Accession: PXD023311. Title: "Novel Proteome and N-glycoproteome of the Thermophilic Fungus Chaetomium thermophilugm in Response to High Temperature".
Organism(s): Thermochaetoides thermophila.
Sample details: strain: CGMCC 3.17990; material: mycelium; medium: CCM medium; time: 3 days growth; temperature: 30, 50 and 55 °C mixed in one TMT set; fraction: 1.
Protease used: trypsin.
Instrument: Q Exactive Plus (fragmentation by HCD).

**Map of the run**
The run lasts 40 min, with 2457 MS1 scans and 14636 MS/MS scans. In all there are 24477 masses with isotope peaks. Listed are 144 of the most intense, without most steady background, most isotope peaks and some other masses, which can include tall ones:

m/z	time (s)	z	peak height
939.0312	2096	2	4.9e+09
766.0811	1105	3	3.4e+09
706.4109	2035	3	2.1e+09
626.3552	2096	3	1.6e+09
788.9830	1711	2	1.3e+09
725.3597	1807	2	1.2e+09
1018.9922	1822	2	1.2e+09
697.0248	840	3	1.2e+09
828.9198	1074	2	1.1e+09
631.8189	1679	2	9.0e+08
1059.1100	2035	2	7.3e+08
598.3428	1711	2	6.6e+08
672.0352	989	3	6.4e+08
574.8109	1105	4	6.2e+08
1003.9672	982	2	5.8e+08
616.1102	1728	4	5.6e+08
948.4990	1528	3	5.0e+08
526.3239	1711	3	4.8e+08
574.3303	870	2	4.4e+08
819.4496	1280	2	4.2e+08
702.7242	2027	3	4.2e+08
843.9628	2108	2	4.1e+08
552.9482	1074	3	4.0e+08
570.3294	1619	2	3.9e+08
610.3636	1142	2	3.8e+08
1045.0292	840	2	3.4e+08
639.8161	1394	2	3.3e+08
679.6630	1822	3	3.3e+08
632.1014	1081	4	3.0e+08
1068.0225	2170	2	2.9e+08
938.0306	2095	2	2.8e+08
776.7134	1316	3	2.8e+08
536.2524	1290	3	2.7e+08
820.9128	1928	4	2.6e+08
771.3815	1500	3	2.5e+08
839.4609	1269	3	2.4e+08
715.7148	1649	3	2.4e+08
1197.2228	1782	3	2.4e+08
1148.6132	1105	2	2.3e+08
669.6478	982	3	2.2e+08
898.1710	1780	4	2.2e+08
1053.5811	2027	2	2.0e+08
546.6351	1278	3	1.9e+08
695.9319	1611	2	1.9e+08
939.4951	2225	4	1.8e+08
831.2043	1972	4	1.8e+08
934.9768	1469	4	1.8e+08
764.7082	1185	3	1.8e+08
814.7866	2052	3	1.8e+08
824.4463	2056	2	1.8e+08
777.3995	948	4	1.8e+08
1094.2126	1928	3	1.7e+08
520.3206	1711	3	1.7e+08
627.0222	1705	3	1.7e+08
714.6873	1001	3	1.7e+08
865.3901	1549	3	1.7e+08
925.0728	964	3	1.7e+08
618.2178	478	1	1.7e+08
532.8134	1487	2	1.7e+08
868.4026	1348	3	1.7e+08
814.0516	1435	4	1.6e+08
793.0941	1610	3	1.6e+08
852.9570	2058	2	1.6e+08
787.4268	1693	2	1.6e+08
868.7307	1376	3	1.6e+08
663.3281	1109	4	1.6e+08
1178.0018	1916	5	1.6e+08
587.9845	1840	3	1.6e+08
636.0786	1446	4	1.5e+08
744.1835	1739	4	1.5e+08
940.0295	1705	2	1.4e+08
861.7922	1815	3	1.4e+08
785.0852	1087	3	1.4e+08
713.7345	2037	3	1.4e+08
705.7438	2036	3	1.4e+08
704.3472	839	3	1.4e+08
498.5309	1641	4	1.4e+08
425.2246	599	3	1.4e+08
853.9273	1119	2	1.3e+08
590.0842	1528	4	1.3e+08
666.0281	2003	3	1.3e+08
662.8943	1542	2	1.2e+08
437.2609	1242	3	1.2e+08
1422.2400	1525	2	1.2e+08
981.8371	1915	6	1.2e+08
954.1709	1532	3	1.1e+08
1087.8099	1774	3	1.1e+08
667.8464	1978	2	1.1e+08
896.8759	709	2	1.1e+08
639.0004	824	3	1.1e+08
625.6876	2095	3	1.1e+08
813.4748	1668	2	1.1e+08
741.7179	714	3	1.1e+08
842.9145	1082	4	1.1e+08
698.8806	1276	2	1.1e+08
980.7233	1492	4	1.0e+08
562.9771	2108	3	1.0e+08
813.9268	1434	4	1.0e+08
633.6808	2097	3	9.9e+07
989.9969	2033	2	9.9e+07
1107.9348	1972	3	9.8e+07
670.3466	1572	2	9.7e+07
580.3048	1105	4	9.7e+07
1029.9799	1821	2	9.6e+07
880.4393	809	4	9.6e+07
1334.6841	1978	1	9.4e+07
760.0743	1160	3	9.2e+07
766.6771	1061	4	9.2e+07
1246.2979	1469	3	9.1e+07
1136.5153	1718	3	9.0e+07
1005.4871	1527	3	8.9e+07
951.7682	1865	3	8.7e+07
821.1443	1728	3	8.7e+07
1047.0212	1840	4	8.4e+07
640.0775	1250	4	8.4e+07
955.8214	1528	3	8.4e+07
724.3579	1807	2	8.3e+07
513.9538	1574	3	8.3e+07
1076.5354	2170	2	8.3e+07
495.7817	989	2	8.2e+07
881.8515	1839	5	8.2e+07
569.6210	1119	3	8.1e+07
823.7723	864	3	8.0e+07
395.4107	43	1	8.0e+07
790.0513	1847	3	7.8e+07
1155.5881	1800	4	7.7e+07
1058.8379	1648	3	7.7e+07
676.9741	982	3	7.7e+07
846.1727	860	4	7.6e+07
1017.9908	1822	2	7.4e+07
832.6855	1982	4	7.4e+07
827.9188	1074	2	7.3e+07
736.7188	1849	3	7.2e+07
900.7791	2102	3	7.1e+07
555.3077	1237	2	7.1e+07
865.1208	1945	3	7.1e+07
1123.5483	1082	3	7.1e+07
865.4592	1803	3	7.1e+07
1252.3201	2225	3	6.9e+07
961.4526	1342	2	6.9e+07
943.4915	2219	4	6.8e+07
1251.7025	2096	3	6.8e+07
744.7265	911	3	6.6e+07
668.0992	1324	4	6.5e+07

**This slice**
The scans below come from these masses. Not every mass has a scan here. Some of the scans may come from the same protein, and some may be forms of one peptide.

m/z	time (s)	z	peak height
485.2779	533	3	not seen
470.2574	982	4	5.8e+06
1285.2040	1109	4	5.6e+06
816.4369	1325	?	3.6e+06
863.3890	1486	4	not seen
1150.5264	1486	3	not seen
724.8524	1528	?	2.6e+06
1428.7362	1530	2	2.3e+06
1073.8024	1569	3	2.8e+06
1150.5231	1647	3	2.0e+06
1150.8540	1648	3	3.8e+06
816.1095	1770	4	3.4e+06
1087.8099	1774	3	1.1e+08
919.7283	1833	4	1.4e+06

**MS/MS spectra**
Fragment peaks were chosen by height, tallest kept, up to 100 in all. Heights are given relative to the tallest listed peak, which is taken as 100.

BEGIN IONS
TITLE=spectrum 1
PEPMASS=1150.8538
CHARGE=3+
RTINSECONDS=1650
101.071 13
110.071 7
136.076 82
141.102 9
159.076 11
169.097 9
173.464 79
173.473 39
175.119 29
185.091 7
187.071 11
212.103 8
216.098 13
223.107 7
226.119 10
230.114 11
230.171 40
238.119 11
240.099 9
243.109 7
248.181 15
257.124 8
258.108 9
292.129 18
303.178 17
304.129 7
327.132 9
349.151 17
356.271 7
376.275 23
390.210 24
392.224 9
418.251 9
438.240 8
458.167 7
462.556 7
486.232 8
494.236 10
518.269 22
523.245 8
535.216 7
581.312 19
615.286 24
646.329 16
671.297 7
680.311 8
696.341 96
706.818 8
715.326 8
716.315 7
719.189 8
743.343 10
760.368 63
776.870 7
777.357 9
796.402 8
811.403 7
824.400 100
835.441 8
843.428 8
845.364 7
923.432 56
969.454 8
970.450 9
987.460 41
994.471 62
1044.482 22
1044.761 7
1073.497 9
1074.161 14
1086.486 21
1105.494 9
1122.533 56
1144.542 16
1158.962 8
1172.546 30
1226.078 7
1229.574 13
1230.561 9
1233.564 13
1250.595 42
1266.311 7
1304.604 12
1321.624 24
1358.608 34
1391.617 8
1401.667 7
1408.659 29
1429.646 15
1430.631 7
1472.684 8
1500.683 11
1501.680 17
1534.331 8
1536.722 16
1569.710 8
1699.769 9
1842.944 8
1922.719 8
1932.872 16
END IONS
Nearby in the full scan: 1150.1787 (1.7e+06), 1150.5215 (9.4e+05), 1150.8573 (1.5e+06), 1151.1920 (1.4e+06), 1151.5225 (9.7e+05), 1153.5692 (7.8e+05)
Likeliest peptide: [TMT6plex]-TSYN[Deamidated]QYGQGEAASYYQSAQQAYNQQSQR selected as M+1
Confidence: 0.90
Ion assignments: 101.071: imm. Q, 136.076: imm. Y, 159.076: AS internal, 175.119: y1, 187.071: GE internal, 212.103: AAS-H2O internal, 216.098: QS internal, 230.114: AAS internal, 230.171: whole tag, 240.099: GEA-H2O internal, 243.109: NQ internal, 257.124: QQ internal, 258.108: GEA internal, 292.129: QY internal, 303.178: y2, 327.132: YY internal, 349.151: QYG internal, 390.210: y3, 418.251: b2, 518.269: y4, 581.312: b3, 646.329: y5, 696.341: b4, 743.343: y6-NH3, 760.368: y6, 796.402: a5, 824.400: b5, 923.432: y7, 969.454: b6-H2O, 970.450: b6-H2O isotope, 987.460: b6, 994.471: y8, 1044.482: b7, 1105.494: y9-NH3, 1122.533: y9, 1144.542: a8, 1172.546: b8, 1229.574: b9, 1233.564: y10-NH3, 1250.595: y10, 1304.604: y11-NH3, 1321.624: y11, 1358.608: b10, 1391.617: y12-NH3, 1408.659: y12, 1429.646: b11, 1472.684: a12, 1500.683: b12, 1501.680: b12 isotope, 1536.722: y13, 1569.710: b13-H2O, 1699.769: y14, 1932.872: y16-NH3

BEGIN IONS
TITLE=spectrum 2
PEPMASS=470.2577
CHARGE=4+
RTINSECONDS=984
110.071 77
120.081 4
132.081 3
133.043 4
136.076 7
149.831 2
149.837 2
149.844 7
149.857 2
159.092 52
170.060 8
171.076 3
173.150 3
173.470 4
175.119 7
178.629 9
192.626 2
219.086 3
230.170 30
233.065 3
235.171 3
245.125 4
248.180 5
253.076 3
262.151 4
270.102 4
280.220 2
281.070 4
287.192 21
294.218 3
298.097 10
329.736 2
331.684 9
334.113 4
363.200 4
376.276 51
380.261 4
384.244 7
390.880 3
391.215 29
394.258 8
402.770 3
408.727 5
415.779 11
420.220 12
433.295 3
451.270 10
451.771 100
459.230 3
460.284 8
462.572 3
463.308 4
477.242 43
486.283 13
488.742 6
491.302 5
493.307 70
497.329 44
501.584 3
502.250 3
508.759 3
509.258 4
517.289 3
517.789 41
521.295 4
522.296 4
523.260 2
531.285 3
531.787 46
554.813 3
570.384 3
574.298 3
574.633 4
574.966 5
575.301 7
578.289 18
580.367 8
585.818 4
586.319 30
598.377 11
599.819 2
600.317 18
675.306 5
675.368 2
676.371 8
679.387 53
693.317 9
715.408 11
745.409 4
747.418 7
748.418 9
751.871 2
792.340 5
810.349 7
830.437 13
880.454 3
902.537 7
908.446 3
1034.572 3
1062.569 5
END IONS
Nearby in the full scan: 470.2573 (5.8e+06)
Likeliest peptide: [TMT6plex]-K[TMT6plex]AEDC[Carbamidomethyl]HWN[Deamidated]K[TMT6plex] selected as M+2
Confidence: 0.90
Ion assignments: 110.071: imm. H, 133.043: imm. C(cam), 159.092: imm. W, 230.170: whole tag, 294.218: b1^2, 329.736: b2^2, 376.276: y1, 394.258: b3^2, 451.771: b4^2, 462.572: b7^3, 491.302: y2, 531.787: b5^2, 600.317: b6^2, 902.537: b4, 1034.572: a5, 1062.569: b5

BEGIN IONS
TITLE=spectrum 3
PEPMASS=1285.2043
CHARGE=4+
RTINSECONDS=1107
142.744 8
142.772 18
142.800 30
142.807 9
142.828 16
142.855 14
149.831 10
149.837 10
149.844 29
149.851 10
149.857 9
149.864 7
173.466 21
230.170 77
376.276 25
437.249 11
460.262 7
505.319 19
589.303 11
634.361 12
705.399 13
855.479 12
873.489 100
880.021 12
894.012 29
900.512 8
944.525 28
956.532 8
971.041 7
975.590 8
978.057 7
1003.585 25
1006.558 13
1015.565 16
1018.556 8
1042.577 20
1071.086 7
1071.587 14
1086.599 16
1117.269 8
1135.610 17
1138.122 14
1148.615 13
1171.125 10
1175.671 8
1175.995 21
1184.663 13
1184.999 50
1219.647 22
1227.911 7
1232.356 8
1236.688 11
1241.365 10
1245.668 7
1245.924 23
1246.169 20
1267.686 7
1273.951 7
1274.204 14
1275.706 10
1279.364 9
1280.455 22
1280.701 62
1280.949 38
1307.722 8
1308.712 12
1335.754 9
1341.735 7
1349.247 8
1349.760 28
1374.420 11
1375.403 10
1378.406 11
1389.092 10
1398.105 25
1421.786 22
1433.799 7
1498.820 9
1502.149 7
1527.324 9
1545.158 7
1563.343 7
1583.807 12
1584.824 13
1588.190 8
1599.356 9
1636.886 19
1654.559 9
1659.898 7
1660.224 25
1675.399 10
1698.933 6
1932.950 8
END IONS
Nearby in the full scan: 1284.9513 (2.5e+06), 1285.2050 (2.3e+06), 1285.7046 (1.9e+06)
Likeliest peptide: [TMT6plex]-TEEGK[TMT6plex]PAEEK[TMT6plex]PAEGEAK[TMT6plex]PAEEAK[TMT6plex]PAEAEAAAPAAEEK[TMT6plex] selected as M+2
Confidence: 0.99
Ion assignments: 230.170: whole tag, 376.276: y1, 437.249: y6^2, 460.262: b2, 505.319: y2, 589.303: b3, 634.361: y3, 705.399: y4, 855.479: y6-H2O, 873.489: y6, 894.012: b10^2, 944.525: y7, 971.041: y15^2, 975.590: a5, 978.057: b12^2, 1003.585: b5, 1006.558: y16^2, 1015.565: y8, 1042.577: b13^2, 1071.086: b14^2, 1071.587: b14^2 isotope, 1086.599: y9, 1117.269: y27^3, 1135.610: b15^2, 1171.125: b16^2, 1184.999: b23^3, 1219.647: y20^2, 1279.364: y29^3, 1280.455: p-NH3^4, 1280.701: p-NH3^4 isotope, 1280.949: p-NH3^4 2nd isotope, 1307.722: b27^3, 1349.760: b17^2, 1374.420: b29^3, 1378.406: y32^3, 1398.105: b30^3, 1421.786: b31^3, 1433.799: b19^2, 1583.807: y14, 1584.824: y14 isotope, 1675.399: y27^2

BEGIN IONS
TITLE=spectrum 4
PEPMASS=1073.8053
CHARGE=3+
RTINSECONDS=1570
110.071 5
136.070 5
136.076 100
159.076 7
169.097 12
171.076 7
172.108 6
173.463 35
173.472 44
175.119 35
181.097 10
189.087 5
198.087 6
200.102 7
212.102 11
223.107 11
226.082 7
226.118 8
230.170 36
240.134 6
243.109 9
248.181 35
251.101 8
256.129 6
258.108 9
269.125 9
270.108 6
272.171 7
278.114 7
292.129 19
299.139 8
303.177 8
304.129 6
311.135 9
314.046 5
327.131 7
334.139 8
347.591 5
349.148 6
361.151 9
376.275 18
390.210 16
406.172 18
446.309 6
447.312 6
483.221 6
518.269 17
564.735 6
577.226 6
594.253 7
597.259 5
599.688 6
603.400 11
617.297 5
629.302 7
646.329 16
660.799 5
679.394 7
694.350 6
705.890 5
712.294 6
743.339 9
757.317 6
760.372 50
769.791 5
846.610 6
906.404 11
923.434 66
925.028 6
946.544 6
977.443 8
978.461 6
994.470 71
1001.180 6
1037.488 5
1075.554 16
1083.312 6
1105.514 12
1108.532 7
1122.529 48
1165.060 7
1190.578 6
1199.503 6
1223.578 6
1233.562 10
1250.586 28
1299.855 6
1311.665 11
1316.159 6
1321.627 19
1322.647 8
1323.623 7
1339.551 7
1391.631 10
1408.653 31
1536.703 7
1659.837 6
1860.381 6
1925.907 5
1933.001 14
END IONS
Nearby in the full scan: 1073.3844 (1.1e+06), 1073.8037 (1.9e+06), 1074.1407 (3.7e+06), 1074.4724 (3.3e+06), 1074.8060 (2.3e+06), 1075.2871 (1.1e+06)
Likeliest peptide: TSYNQYGQGEAASYYQSAQQAYNQQSQR
Confidence: 0.99
Ion assignments: 136.076: imm. Y, 159.076: AS internal, 171.076: b2-H2O, 172.108: AQ-CO internal, 175.119: y1, 189.087: b2, 200.102: AQ internal, 223.107: SY-CO internal, 243.109: NQ internal, 251.101: SY internal, 258.108: GEA internal, 278.114: YN internal, 292.129: QY internal, 303.177: y2, 334.139: b3-H2O, 349.148: QYG internal, 390.210: y3, 406.172: YNQ internal, 518.269: y4, 577.226: b5-NH3, 594.253: b5, 629.302: y5-NH3, 646.329: y5, 743.339: y6-NH3, 757.317: b6, 760.372: y6, 906.404: y7-NH3, 923.434: y7, 977.443: y8-NH3, 994.470: y8, 1105.514: y9-NH3, 1122.529: y9, 1199.503: b11, 1233.562: y10-NH3, 1250.586: y10, 1321.627: y11, 1339.551: b13-H2O, 1391.631: y12-NH3, 1408.653: y12, 1536.703: y13

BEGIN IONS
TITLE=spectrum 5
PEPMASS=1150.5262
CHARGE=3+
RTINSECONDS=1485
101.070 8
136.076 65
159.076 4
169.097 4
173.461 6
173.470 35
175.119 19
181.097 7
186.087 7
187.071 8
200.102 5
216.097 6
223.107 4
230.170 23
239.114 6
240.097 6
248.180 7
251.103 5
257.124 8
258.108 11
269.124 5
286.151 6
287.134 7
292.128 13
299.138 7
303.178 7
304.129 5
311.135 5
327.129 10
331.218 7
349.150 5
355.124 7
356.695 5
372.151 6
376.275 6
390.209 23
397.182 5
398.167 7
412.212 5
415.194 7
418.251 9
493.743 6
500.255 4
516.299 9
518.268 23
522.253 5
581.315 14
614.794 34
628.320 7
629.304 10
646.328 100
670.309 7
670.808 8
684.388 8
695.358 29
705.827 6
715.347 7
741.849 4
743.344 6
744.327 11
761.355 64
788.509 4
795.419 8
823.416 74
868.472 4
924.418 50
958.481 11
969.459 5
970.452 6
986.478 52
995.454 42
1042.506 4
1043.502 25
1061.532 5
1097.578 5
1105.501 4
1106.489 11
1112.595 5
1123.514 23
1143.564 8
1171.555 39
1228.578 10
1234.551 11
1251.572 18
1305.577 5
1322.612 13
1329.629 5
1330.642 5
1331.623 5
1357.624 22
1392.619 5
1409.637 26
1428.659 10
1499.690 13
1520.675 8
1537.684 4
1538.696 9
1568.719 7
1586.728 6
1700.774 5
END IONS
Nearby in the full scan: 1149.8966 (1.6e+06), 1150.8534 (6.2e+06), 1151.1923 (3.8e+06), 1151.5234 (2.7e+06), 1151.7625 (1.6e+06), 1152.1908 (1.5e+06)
Against scan 4, the neutral mass is about 230.16 Da heavier. Shared peaks include that scan's y1, y2, y3, y4 and y5.
Likeliest peptide: [TMT6plex]-TSYNQYGQGEAASYYQSAQQAYN[Deamidated]QQSQR
Confidence: 0.99
Ion assignments: 101.070: imm. Q, 136.076: imm. Y, 159.076: AS internal, 175.119: y1, 186.087: GQ internal, 187.071: GE internal, 200.102: AQ internal, 216.097: QS internal, 223.107: SY-CO internal, 230.170: whole tag, 240.097: GEA-H2O internal, 251.103: SY internal, 257.124: QQ internal, 258.108: GEA internal, 269.124: QSA-H2O internal, 286.151: y2-NH3, 287.134: QSA internal, 292.128: QY internal, 303.178: y2, 331.218: b1, 349.150: QYG internal, 372.151: N[Deamidated]QQ internal, 390.209: y3, 415.194: QSAQ internal, 418.251: b2, 500.255: y4-H2O, 518.268: y4, 581.315: b3, 628.320: y5-H2O, 629.304: y5-NH3, 646.328: y5, 695.358: b4, 743.344: y6-H2O, 744.327: y6-NH3, 761.355: y6, 795.419: a5, 823.416: b5, 924.418: y7, 958.481: a6, 969.459: b6-NH3, 986.478: b6, 995.454: y8, 1043.502: b7, 1105.501: y9-H2O, 1106.489: y9-NH3, 1123.514: y9, 1143.564: a8, 1171.555: b8, 1228.578: b9, 1234.551: y10-NH3, 1251.572: y10, 1305.577: y11-NH3, 1322.612: y11, 1329.629: a10, 1330.642: a10 isotope, 1357.624: b10, 1392.619: y12-NH3, 1409.637: y12, 1428.659: b11, 1499.690: b12, 1520.675: y13-NH3, 1568.719: b13-H2O, 1586.728: b13, 1700.774: y14

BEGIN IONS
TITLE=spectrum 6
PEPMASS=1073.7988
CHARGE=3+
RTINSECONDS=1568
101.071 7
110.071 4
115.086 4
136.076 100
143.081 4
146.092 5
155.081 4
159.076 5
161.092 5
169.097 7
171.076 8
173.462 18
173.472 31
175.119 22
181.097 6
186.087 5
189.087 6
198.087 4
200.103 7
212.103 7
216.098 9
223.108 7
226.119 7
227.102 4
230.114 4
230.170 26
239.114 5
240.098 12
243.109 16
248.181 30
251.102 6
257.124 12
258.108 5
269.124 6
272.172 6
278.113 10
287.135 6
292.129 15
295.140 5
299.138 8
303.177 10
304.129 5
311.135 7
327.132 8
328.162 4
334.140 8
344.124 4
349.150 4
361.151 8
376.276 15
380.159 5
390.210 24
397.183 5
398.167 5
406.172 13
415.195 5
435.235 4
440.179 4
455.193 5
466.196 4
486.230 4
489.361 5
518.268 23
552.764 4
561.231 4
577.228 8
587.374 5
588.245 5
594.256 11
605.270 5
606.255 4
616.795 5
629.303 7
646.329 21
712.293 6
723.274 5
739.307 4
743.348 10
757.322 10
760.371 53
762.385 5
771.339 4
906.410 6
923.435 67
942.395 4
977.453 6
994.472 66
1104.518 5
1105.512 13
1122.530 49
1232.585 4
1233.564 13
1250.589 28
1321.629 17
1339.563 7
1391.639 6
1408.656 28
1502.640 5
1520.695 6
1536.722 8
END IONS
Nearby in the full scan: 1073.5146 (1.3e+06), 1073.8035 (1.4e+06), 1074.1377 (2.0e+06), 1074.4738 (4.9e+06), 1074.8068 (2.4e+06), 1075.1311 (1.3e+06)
Same precursor as scan 4 and at about the same time. The peaks in common include that scan's y6, y7, y8, y9, y10, y11, y12 and y13.
Likeliest peptide: TSYNQYGQGEAASYYQSAQQAYNQQSQR
Confidence: 0.99
Ion assignments: 101.071: imm. Q, 115.086: AA-CO internal, 136.076: imm. Y, 143.081: AA internal, 159.076: AS internal, 161.092: a2, 171.076: b2-H2O, 175.119: y1, 186.087: GQ internal, 189.087: b2, 198.087: QS-H2O internal, 200.103: AQ internal, 212.103: AAS-H2O internal, 216.098: QS internal, 223.108: SY-CO internal, 230.114: AAS internal, 240.098: GEA-H2O internal, 243.109: NQ internal, 251.102: SY internal, 257.124: QQ internal, 258.108: GEA internal, 269.124: QSA-H2O internal, 278.113: YN internal, 287.135: QSA internal, 292.129: QY internal, 299.138: YY-CO internal, 303.177: y2, 327.132: YY internal, 328.162: AQQ internal, 334.140: b3-H2O, 349.150: QYG internal, 390.210: y3, 406.172: YNQ internal, 415.195: QSAQ internal, 455.193: YYQ internal, 466.196: b4, 518.268: y4, 552.764: y9-H2O^2, 577.228: b5-NH3, 594.256: b5, 616.795: y10-H2O^2, 629.303: y5-NH3, 646.329: y5, 739.307: b6-H2O, 743.348: y6-NH3, 757.322: b6, 760.371: y6, 906.410: y7-NH3, 923.435: y7, 942.395: b8, 977.453: y8-NH3, 994.472: y8, 1104.518: y9-H2O, 1105.512: y9-NH3, 1122.530: y9, 1232.585: y10-H2O, 1233.564: y10-NH3, 1250.589: y10, 1321.629: y11, 1339.563: b13-H2O, 1391.639: y12-NH3, 1408.656: y12, 1536.722: y13

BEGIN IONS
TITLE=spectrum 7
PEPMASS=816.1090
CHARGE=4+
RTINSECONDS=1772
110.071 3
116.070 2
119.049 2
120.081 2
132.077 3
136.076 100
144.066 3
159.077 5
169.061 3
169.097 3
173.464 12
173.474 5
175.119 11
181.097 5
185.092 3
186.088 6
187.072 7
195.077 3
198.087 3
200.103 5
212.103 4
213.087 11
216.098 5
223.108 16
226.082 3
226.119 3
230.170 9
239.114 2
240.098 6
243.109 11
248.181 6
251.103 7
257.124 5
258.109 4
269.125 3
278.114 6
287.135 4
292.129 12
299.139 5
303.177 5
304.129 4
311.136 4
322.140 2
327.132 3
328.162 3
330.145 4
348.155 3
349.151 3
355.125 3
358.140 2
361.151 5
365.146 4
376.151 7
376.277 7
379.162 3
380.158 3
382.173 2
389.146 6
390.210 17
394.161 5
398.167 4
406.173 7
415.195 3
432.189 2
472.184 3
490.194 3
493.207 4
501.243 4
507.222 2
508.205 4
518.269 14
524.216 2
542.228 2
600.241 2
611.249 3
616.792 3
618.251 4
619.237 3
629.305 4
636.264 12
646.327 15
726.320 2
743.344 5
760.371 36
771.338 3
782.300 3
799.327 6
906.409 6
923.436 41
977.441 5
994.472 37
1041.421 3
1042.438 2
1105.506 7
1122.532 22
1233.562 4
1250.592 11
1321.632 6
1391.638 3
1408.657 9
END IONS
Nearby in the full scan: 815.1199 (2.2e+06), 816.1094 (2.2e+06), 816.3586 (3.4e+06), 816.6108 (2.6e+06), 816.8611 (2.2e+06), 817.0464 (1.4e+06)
Compared with scan 4, the neutral mass is about 42.01 Da heavier. The peaks in common include scan 4's y5, y6, y7, y8, y9, y10, y11 and y12. Moved by the same mass: that scan's b5 to 636.264, b6 to 799.327.
Likeliest peptide: [Acetyl]-TSYNQYGQGEAASYYQSAQQAYNQQSQR
Confidence: 0.99
Ion assignments: 116.070: a1, 136.076: imm. Y, 144.066: b1, 159.077: AS internal, 169.061: GE-H2O internal, 175.119: y1, 186.088: GQ internal, 187.072: GE internal, 198.087: QS-H2O internal, 200.103: AQ internal, 213.087: b2-H2O, 216.098: QS internal, 223.108: SY-CO internal, 240.098: GEA-H2O internal, 243.109: NQ internal, 251.103: SY internal, 257.124: QQ internal, 258.109: GEA internal, 269.125: QSA-H2O internal, 278.114: YN internal, 287.135: QSA internal, 292.129: QY internal, 299.139: YY-CO internal, 303.177: y2, 304.129: ASY-H2O internal, 322.140: ASY internal, 327.132: YY internal, 328.162: AQQ internal, 349.151: QYG internal, 361.151: YQS-H2O internal, 365.146: SYN internal, 376.151: b3-H2O, 379.162: YQS internal, 390.210: y3, 394.161: b3, 406.173: YNQ internal, 415.195: QSAQ internal, 490.194: b4-H2O, 493.207: SYNQ internal, 501.243: y4-NH3, 508.205: b4, 518.269: y4, 542.228: SYYQ internal, 616.792: y10-H2O^2, 618.251: b5-H2O, 619.237: b5-NH3, 629.305: y5-NH3, 636.264: b5, 646.327: y5, 743.344: y6-NH3, 760.371: y6, 771.338: a6, 782.300: b6-NH3, 799.327: b6, 906.409: y7-NH3, 923.436: y7, 977.441: y8-NH3, 994.472: y8, 1041.421: b9, 1105.506: y9-NH3, 1122.532: y9, 1233.562: y10-NH3, 1250.592: y10, 1321.632: y11, 1391.638: y12-NH3, 1408.657: y12

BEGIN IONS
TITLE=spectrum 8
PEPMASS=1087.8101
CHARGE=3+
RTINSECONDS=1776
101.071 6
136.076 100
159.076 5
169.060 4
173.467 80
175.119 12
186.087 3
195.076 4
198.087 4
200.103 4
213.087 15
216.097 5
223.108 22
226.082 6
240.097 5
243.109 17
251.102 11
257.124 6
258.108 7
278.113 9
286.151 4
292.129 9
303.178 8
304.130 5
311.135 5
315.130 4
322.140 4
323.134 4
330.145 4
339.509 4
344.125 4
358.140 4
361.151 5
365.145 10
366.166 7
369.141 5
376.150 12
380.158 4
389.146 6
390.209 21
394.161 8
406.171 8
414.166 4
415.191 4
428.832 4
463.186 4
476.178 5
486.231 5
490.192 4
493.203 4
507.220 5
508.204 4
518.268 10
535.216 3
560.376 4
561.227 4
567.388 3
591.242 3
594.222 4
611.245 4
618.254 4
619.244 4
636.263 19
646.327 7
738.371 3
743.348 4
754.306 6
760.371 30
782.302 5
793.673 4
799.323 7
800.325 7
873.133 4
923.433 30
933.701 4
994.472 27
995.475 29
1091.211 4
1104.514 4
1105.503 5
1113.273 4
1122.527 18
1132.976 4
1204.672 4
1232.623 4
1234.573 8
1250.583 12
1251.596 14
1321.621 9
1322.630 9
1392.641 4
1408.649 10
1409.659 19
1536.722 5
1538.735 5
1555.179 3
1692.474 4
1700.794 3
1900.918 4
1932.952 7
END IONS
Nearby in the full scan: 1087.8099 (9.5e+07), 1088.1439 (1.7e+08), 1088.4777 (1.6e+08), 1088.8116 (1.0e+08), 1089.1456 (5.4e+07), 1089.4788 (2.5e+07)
The same neutral mass as scan 7, in a different charge state and at about the same time. Recurring here: that scan's y5, y6, y7, y8, y9, y10, y11 and y12.
Likeliest peptide: [Acetyl]-TSYNQYGQGEAASYYQSAQQAYNQQSQR
Confidence: 0.99
Ion assignments: 101.071: imm. Q, 136.076: imm. Y, 159.076: AS internal, 175.119: y1, 186.087: GQ internal, 198.087: QS-H2O internal, 200.103: AQ internal, 213.087: b2-H2O, 216.097: QS internal, 223.108: SY-CO internal, 240.097: GEA-H2O internal, 243.109: NQ internal, 251.102: SY internal, 257.124: QQ internal, 258.108: GEA internal, 278.113: YN internal, 286.151: y2-NH3, 292.129: QY internal, 303.178: y2, 304.130: ASY-H2O internal, 315.130: QGE internal, 322.140: ASY internal, 365.145: SYN internal, 366.166: a3, 376.150: b3-H2O, 390.209: y3, 394.161: b3, 406.171: YNQ internal, 414.166: SYY internal, 415.191: QSAQ internal, 490.192: b4-H2O, 493.203: SYNQ internal, 508.204: b4, 518.268: y4, 618.254: b5-H2O, 636.263: b5, 646.327: y5, 743.348: y6-NH3, 760.371: y6, 782.302: b6-NH3, 799.323: b6, 923.433: y7, 994.472: y8, 995.475: y8 isotope, 1104.514: y9-H2O, 1105.503: y9-NH3, 1122.527: y9, 1250.583: y10, 1251.596: y10 isotope, 1321.621: y11, 1322.630: y11 isotope, 1408.649: y12, 1536.722: y13

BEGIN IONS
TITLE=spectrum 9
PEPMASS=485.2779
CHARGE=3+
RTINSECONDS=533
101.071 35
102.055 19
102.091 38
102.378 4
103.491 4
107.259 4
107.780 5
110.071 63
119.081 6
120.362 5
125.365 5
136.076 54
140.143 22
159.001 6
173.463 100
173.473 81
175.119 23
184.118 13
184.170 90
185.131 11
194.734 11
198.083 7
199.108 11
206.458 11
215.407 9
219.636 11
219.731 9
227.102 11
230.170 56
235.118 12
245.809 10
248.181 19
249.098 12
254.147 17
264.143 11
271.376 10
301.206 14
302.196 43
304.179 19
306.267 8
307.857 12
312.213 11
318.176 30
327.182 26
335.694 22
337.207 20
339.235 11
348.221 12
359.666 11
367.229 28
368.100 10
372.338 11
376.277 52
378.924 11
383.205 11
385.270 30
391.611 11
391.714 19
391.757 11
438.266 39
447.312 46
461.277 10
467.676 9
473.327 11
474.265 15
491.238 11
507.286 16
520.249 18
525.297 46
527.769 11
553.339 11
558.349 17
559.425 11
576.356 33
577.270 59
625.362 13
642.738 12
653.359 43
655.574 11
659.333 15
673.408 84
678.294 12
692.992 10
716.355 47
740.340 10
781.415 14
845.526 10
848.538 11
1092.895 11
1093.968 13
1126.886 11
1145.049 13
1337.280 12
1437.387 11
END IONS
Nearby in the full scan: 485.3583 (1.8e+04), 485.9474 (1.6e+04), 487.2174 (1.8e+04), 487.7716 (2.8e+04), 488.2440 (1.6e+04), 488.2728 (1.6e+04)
Likeliest peptide: [TMT6plex]-HASQQPEAK[TMT6plex]
Confidence: 0.99
Ion assignments: 101.071: imm. Q, 102.055: imm. E, 110.071: imm. H, 184.118: b1^2, 219.636: b2^2, 230.170: whole tag, 254.147: b3-H2O^2, 318.176: b4-H2O^2, 327.182: b4^2, 337.207: y4^2, 339.235: a1, 367.229: b1, 376.277: y1, 438.266: b2, 447.312: y2, 507.286: b3-H2O, 525.297: b3, 558.349: y3-H2O, 576.356: y3, 625.362: a4, 653.359: b4, 673.408: y4, 781.415: b5

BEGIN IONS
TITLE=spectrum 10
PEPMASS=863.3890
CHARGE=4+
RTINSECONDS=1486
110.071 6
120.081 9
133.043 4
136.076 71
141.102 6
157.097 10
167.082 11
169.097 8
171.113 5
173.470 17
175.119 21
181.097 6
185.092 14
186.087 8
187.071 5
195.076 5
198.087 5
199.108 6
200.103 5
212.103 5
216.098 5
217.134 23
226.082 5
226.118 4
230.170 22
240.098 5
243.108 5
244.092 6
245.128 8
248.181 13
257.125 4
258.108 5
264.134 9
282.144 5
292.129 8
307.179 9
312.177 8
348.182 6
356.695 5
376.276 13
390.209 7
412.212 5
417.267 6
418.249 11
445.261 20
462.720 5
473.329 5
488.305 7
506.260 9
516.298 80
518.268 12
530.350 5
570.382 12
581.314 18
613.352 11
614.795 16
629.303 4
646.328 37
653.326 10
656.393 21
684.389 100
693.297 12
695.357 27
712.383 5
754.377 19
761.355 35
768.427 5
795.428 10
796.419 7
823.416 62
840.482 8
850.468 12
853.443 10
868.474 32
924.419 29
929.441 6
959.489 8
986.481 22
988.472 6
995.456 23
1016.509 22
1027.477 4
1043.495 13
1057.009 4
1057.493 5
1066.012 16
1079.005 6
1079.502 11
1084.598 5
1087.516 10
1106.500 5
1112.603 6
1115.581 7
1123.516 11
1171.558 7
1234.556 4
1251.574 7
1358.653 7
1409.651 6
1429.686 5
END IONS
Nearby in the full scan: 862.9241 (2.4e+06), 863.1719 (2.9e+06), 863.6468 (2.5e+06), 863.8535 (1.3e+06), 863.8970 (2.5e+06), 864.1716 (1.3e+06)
Likeliest peptide: [TMT6plex]-TSYNQYGQGEAASYYQSAQQAYN[Deamidated]QQSQR selected as M+1
Confidence: 0.65
Alternatives: [TMT6plex]-TSYNQYGQGEAASYYQ[Deamidated]SAQQAYN[Deamidated]QQSQR - 0.20
The extra dalton could be deamidation or an isotope peak.
Ion assignments (first sequence): 136.076: imm. Y, 175.119: y1, 230.170: whole tag, 240.098: GEA-H2O internal, 243.108: GQG internal, 258.108: GEA internal, 390.209: y3, 418.249: b2, 518.268: y4, 581.314: b3, 629.303: y5-NH3, 646.328: y5, 695.357: b4, 761.355: y6, 823.416: b5, 924.419: y7, 986.481: b6, 995.456: y8, 1043.495: b7, 1123.516: y9, 1171.558: b8, 1234.556: y10-NH3, 1251.574: y10, 1409.651: y12

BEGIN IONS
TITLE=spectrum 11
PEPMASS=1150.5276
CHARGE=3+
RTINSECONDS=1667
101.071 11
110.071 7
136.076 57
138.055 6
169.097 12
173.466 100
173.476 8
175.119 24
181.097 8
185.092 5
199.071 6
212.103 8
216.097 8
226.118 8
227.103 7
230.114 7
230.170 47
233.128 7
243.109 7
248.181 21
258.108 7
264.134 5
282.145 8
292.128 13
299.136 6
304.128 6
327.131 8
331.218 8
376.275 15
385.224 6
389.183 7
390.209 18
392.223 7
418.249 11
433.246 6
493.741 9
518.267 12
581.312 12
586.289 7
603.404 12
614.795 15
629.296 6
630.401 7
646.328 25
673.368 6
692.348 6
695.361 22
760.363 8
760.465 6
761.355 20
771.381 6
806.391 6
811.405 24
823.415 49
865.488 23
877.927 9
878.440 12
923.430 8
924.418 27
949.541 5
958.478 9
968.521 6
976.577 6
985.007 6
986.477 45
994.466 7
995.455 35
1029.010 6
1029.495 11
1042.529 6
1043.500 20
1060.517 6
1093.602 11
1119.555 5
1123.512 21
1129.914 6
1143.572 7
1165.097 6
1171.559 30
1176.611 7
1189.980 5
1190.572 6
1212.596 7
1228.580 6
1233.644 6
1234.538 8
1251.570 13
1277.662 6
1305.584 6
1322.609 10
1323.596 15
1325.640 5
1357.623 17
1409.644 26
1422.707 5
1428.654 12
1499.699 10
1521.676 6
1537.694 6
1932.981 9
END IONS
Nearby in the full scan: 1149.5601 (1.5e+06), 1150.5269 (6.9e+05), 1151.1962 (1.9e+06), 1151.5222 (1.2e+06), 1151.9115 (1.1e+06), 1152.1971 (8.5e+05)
The same precursor as scan 5, but 3 min later. Recurring here: that scan's y5, y6, y7, y8, y9, y10, y11 and y12.
Likeliest peptide: [TMT6plex]-TSYNQYGQGEAASYYQSAQQAYN[Deamidated]QQSQR
Confidence: 0.98
Ion assignments: 101.071: imm. Q, 136.076: imm. Y, 175.119: y1, 212.103: AAS-H2O internal, 216.097: QS internal, 230.114: AAS internal, 230.170: whole tag, 243.109: NQ internal, 258.108: GEA internal, 264.134: QY-CO internal, 292.128: QY internal, 331.218: b1, 390.209: y3, 418.249: b2, 518.267: y4, 581.312: b3, 629.296: y5-NH3, 646.328: y5, 695.361: b4, 761.355: y6, 806.391: b5-NH3, 823.415: b5, 924.418: y7, 958.478: a6, 986.477: b6, 995.455: y8, 1043.500: b7, 1123.512: y9, 1171.559: b8, 1228.580: b9, 1234.538: y10-NH3, 1251.570: y10, 1305.584: y11-NH3, 1322.609: y11, 1357.623: b10, 1409.644: y12, 1428.654: b11, 1499.699: b12, 1537.694: y13

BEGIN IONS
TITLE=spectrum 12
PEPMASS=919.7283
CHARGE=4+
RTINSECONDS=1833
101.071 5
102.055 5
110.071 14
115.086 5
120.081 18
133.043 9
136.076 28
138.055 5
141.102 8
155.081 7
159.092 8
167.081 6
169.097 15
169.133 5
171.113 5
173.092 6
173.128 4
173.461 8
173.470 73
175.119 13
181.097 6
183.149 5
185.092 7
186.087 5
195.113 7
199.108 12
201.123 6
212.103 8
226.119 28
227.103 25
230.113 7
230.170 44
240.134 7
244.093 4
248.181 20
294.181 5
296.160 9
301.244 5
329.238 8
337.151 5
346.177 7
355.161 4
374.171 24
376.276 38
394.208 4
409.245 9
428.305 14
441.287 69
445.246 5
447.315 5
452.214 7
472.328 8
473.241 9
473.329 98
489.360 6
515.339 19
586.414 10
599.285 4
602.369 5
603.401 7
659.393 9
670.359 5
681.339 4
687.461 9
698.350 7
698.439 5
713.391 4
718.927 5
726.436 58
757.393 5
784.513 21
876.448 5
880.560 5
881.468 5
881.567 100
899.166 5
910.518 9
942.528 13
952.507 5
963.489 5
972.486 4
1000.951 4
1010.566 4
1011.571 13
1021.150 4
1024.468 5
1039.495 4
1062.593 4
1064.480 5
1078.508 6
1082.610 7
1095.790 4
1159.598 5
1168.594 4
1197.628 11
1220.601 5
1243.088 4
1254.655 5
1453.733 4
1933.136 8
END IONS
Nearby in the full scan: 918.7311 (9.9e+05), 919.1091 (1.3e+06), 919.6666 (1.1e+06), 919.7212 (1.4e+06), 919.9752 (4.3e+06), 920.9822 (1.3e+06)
Likeliest peptide: [TMT6plex]-VVSPNPSTADGQDGTNAEQPQPEFVPPTIPK[TMT6plex]
Confidence: 0.99
Ion assignments: 101.071: imm. Q, 102.055: imm. E, 120.081: imm. F, 155.081: TA-H2O internal, 167.081: SP-H2O internal, 171.113: PT-CO internal, 173.092: TA internal, 181.097: PT-H2O internal, 185.092: SP internal, 186.087: GQ internal, 195.113: PP internal, 199.108: PT internal, 212.103: PN internal, 226.119: QP internal, 227.103: PE internal, 230.170: whole tag, 244.093: QD internal, 294.181: VPP internal, 296.160: PPT internal, 301.244: a1, 329.238: b1, 337.151: EQP-H2O internal, 355.161: EQP internal, 374.171: PEF internal, 376.276: y1, 409.245: PPTI internal, 428.305: b2, 441.287: y6^2, 452.214: PQPE internal, 473.241: PEFV internal, 473.329: y2, 515.339: b3, 586.414: y3, 599.285: PQPEF internal, 687.461: y4, 698.350: PQPEFV internal, 698.439: a5, 726.436: b5, 784.513: y5, 881.567: y6, 910.518: b7, 1011.571: b8, 1082.610: b9, 1197.628: b10, 1254.655: b11

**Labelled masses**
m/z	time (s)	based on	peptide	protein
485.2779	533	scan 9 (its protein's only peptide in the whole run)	[TMT6plex]-HASQQPEAK[TMT6plex]	Putative pyridoxal phosphate binding protein (G0RZJ0) (rests on one peptide)
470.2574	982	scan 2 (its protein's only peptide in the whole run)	[TMT6plex]-K[TMT6plex]AEDC[Carbamidomethyl]HWN[Deamidated]K[TMT6plex] selected as M+2	alpha-1,2-Mannosidase (G0S2A6) (rests on one peptide)
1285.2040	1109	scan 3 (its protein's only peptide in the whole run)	[TMT6plex]-TEEGK[TMT6plex]PAEEK[TMT6plex]PAEGEAK[TMT6plex]PAEEAK[TMT6plex]PAEAEAAAPAAEEK[TMT6plex] selected as M+2	Meiotic expression up-regulated protein 6 PH domain-containing protein (G0SHV9) (rests on one peptide)
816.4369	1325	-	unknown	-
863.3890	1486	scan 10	[TMT6plex]-TSYNQYGQGEAASYYQSAQQAYN[Deamidated]QQSQR selected as M+1 (uncertain)	LysM domain-containing protein (G0S5W8)
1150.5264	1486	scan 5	[TMT6plex]-TSYNQYGQGEAASYYQSAQQAYN[Deamidated]QQSQR	LysM domain-containing protein (G0S5W8)
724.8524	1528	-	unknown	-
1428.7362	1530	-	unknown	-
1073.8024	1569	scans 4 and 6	TSYNQYGQGEAASYYQSAQQAYNQQSQR	LysM domain-containing protein (G0S5W8)
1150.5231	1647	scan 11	[TMT6plex]-TSYNQYGQGEAASYYQSAQQAYN[Deamidated]QQSQR	LysM domain-containing protein (G0S5W8)
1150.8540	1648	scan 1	[TMT6plex]-TSYN[Deamidated]QYGQGEAASYYQSAQQAYNQQSQR selected as M+1	LysM domain-containing protein (G0S5W8)
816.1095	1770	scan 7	[Acetyl]-TSYNQYGQGEAASYYQSAQQAYNQQSQR	LysM domain-containing protein (G0S5W8)
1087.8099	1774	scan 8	[Acetyl]-TSYNQYGQGEAASYYQSAQQAYNQQSQR	LysM domain-containing protein (G0S5W8)
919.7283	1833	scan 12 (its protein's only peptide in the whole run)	[TMT6plex]-VVSPNPSTADGQDGTNAEQPQPEFVPPTIPK[TMT6plex]	alpha-1,2-Mannosidase (G0S2A6) (rests on one peptide)

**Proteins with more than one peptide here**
- Scans 2 and 12: 2 peptides of alpha-1,2-Mannosidase (CTHT_0016550, G0S2A6, Chaetomium thermophilum). These scans cover residues 148-178 and 766-774 of its 1039 residues.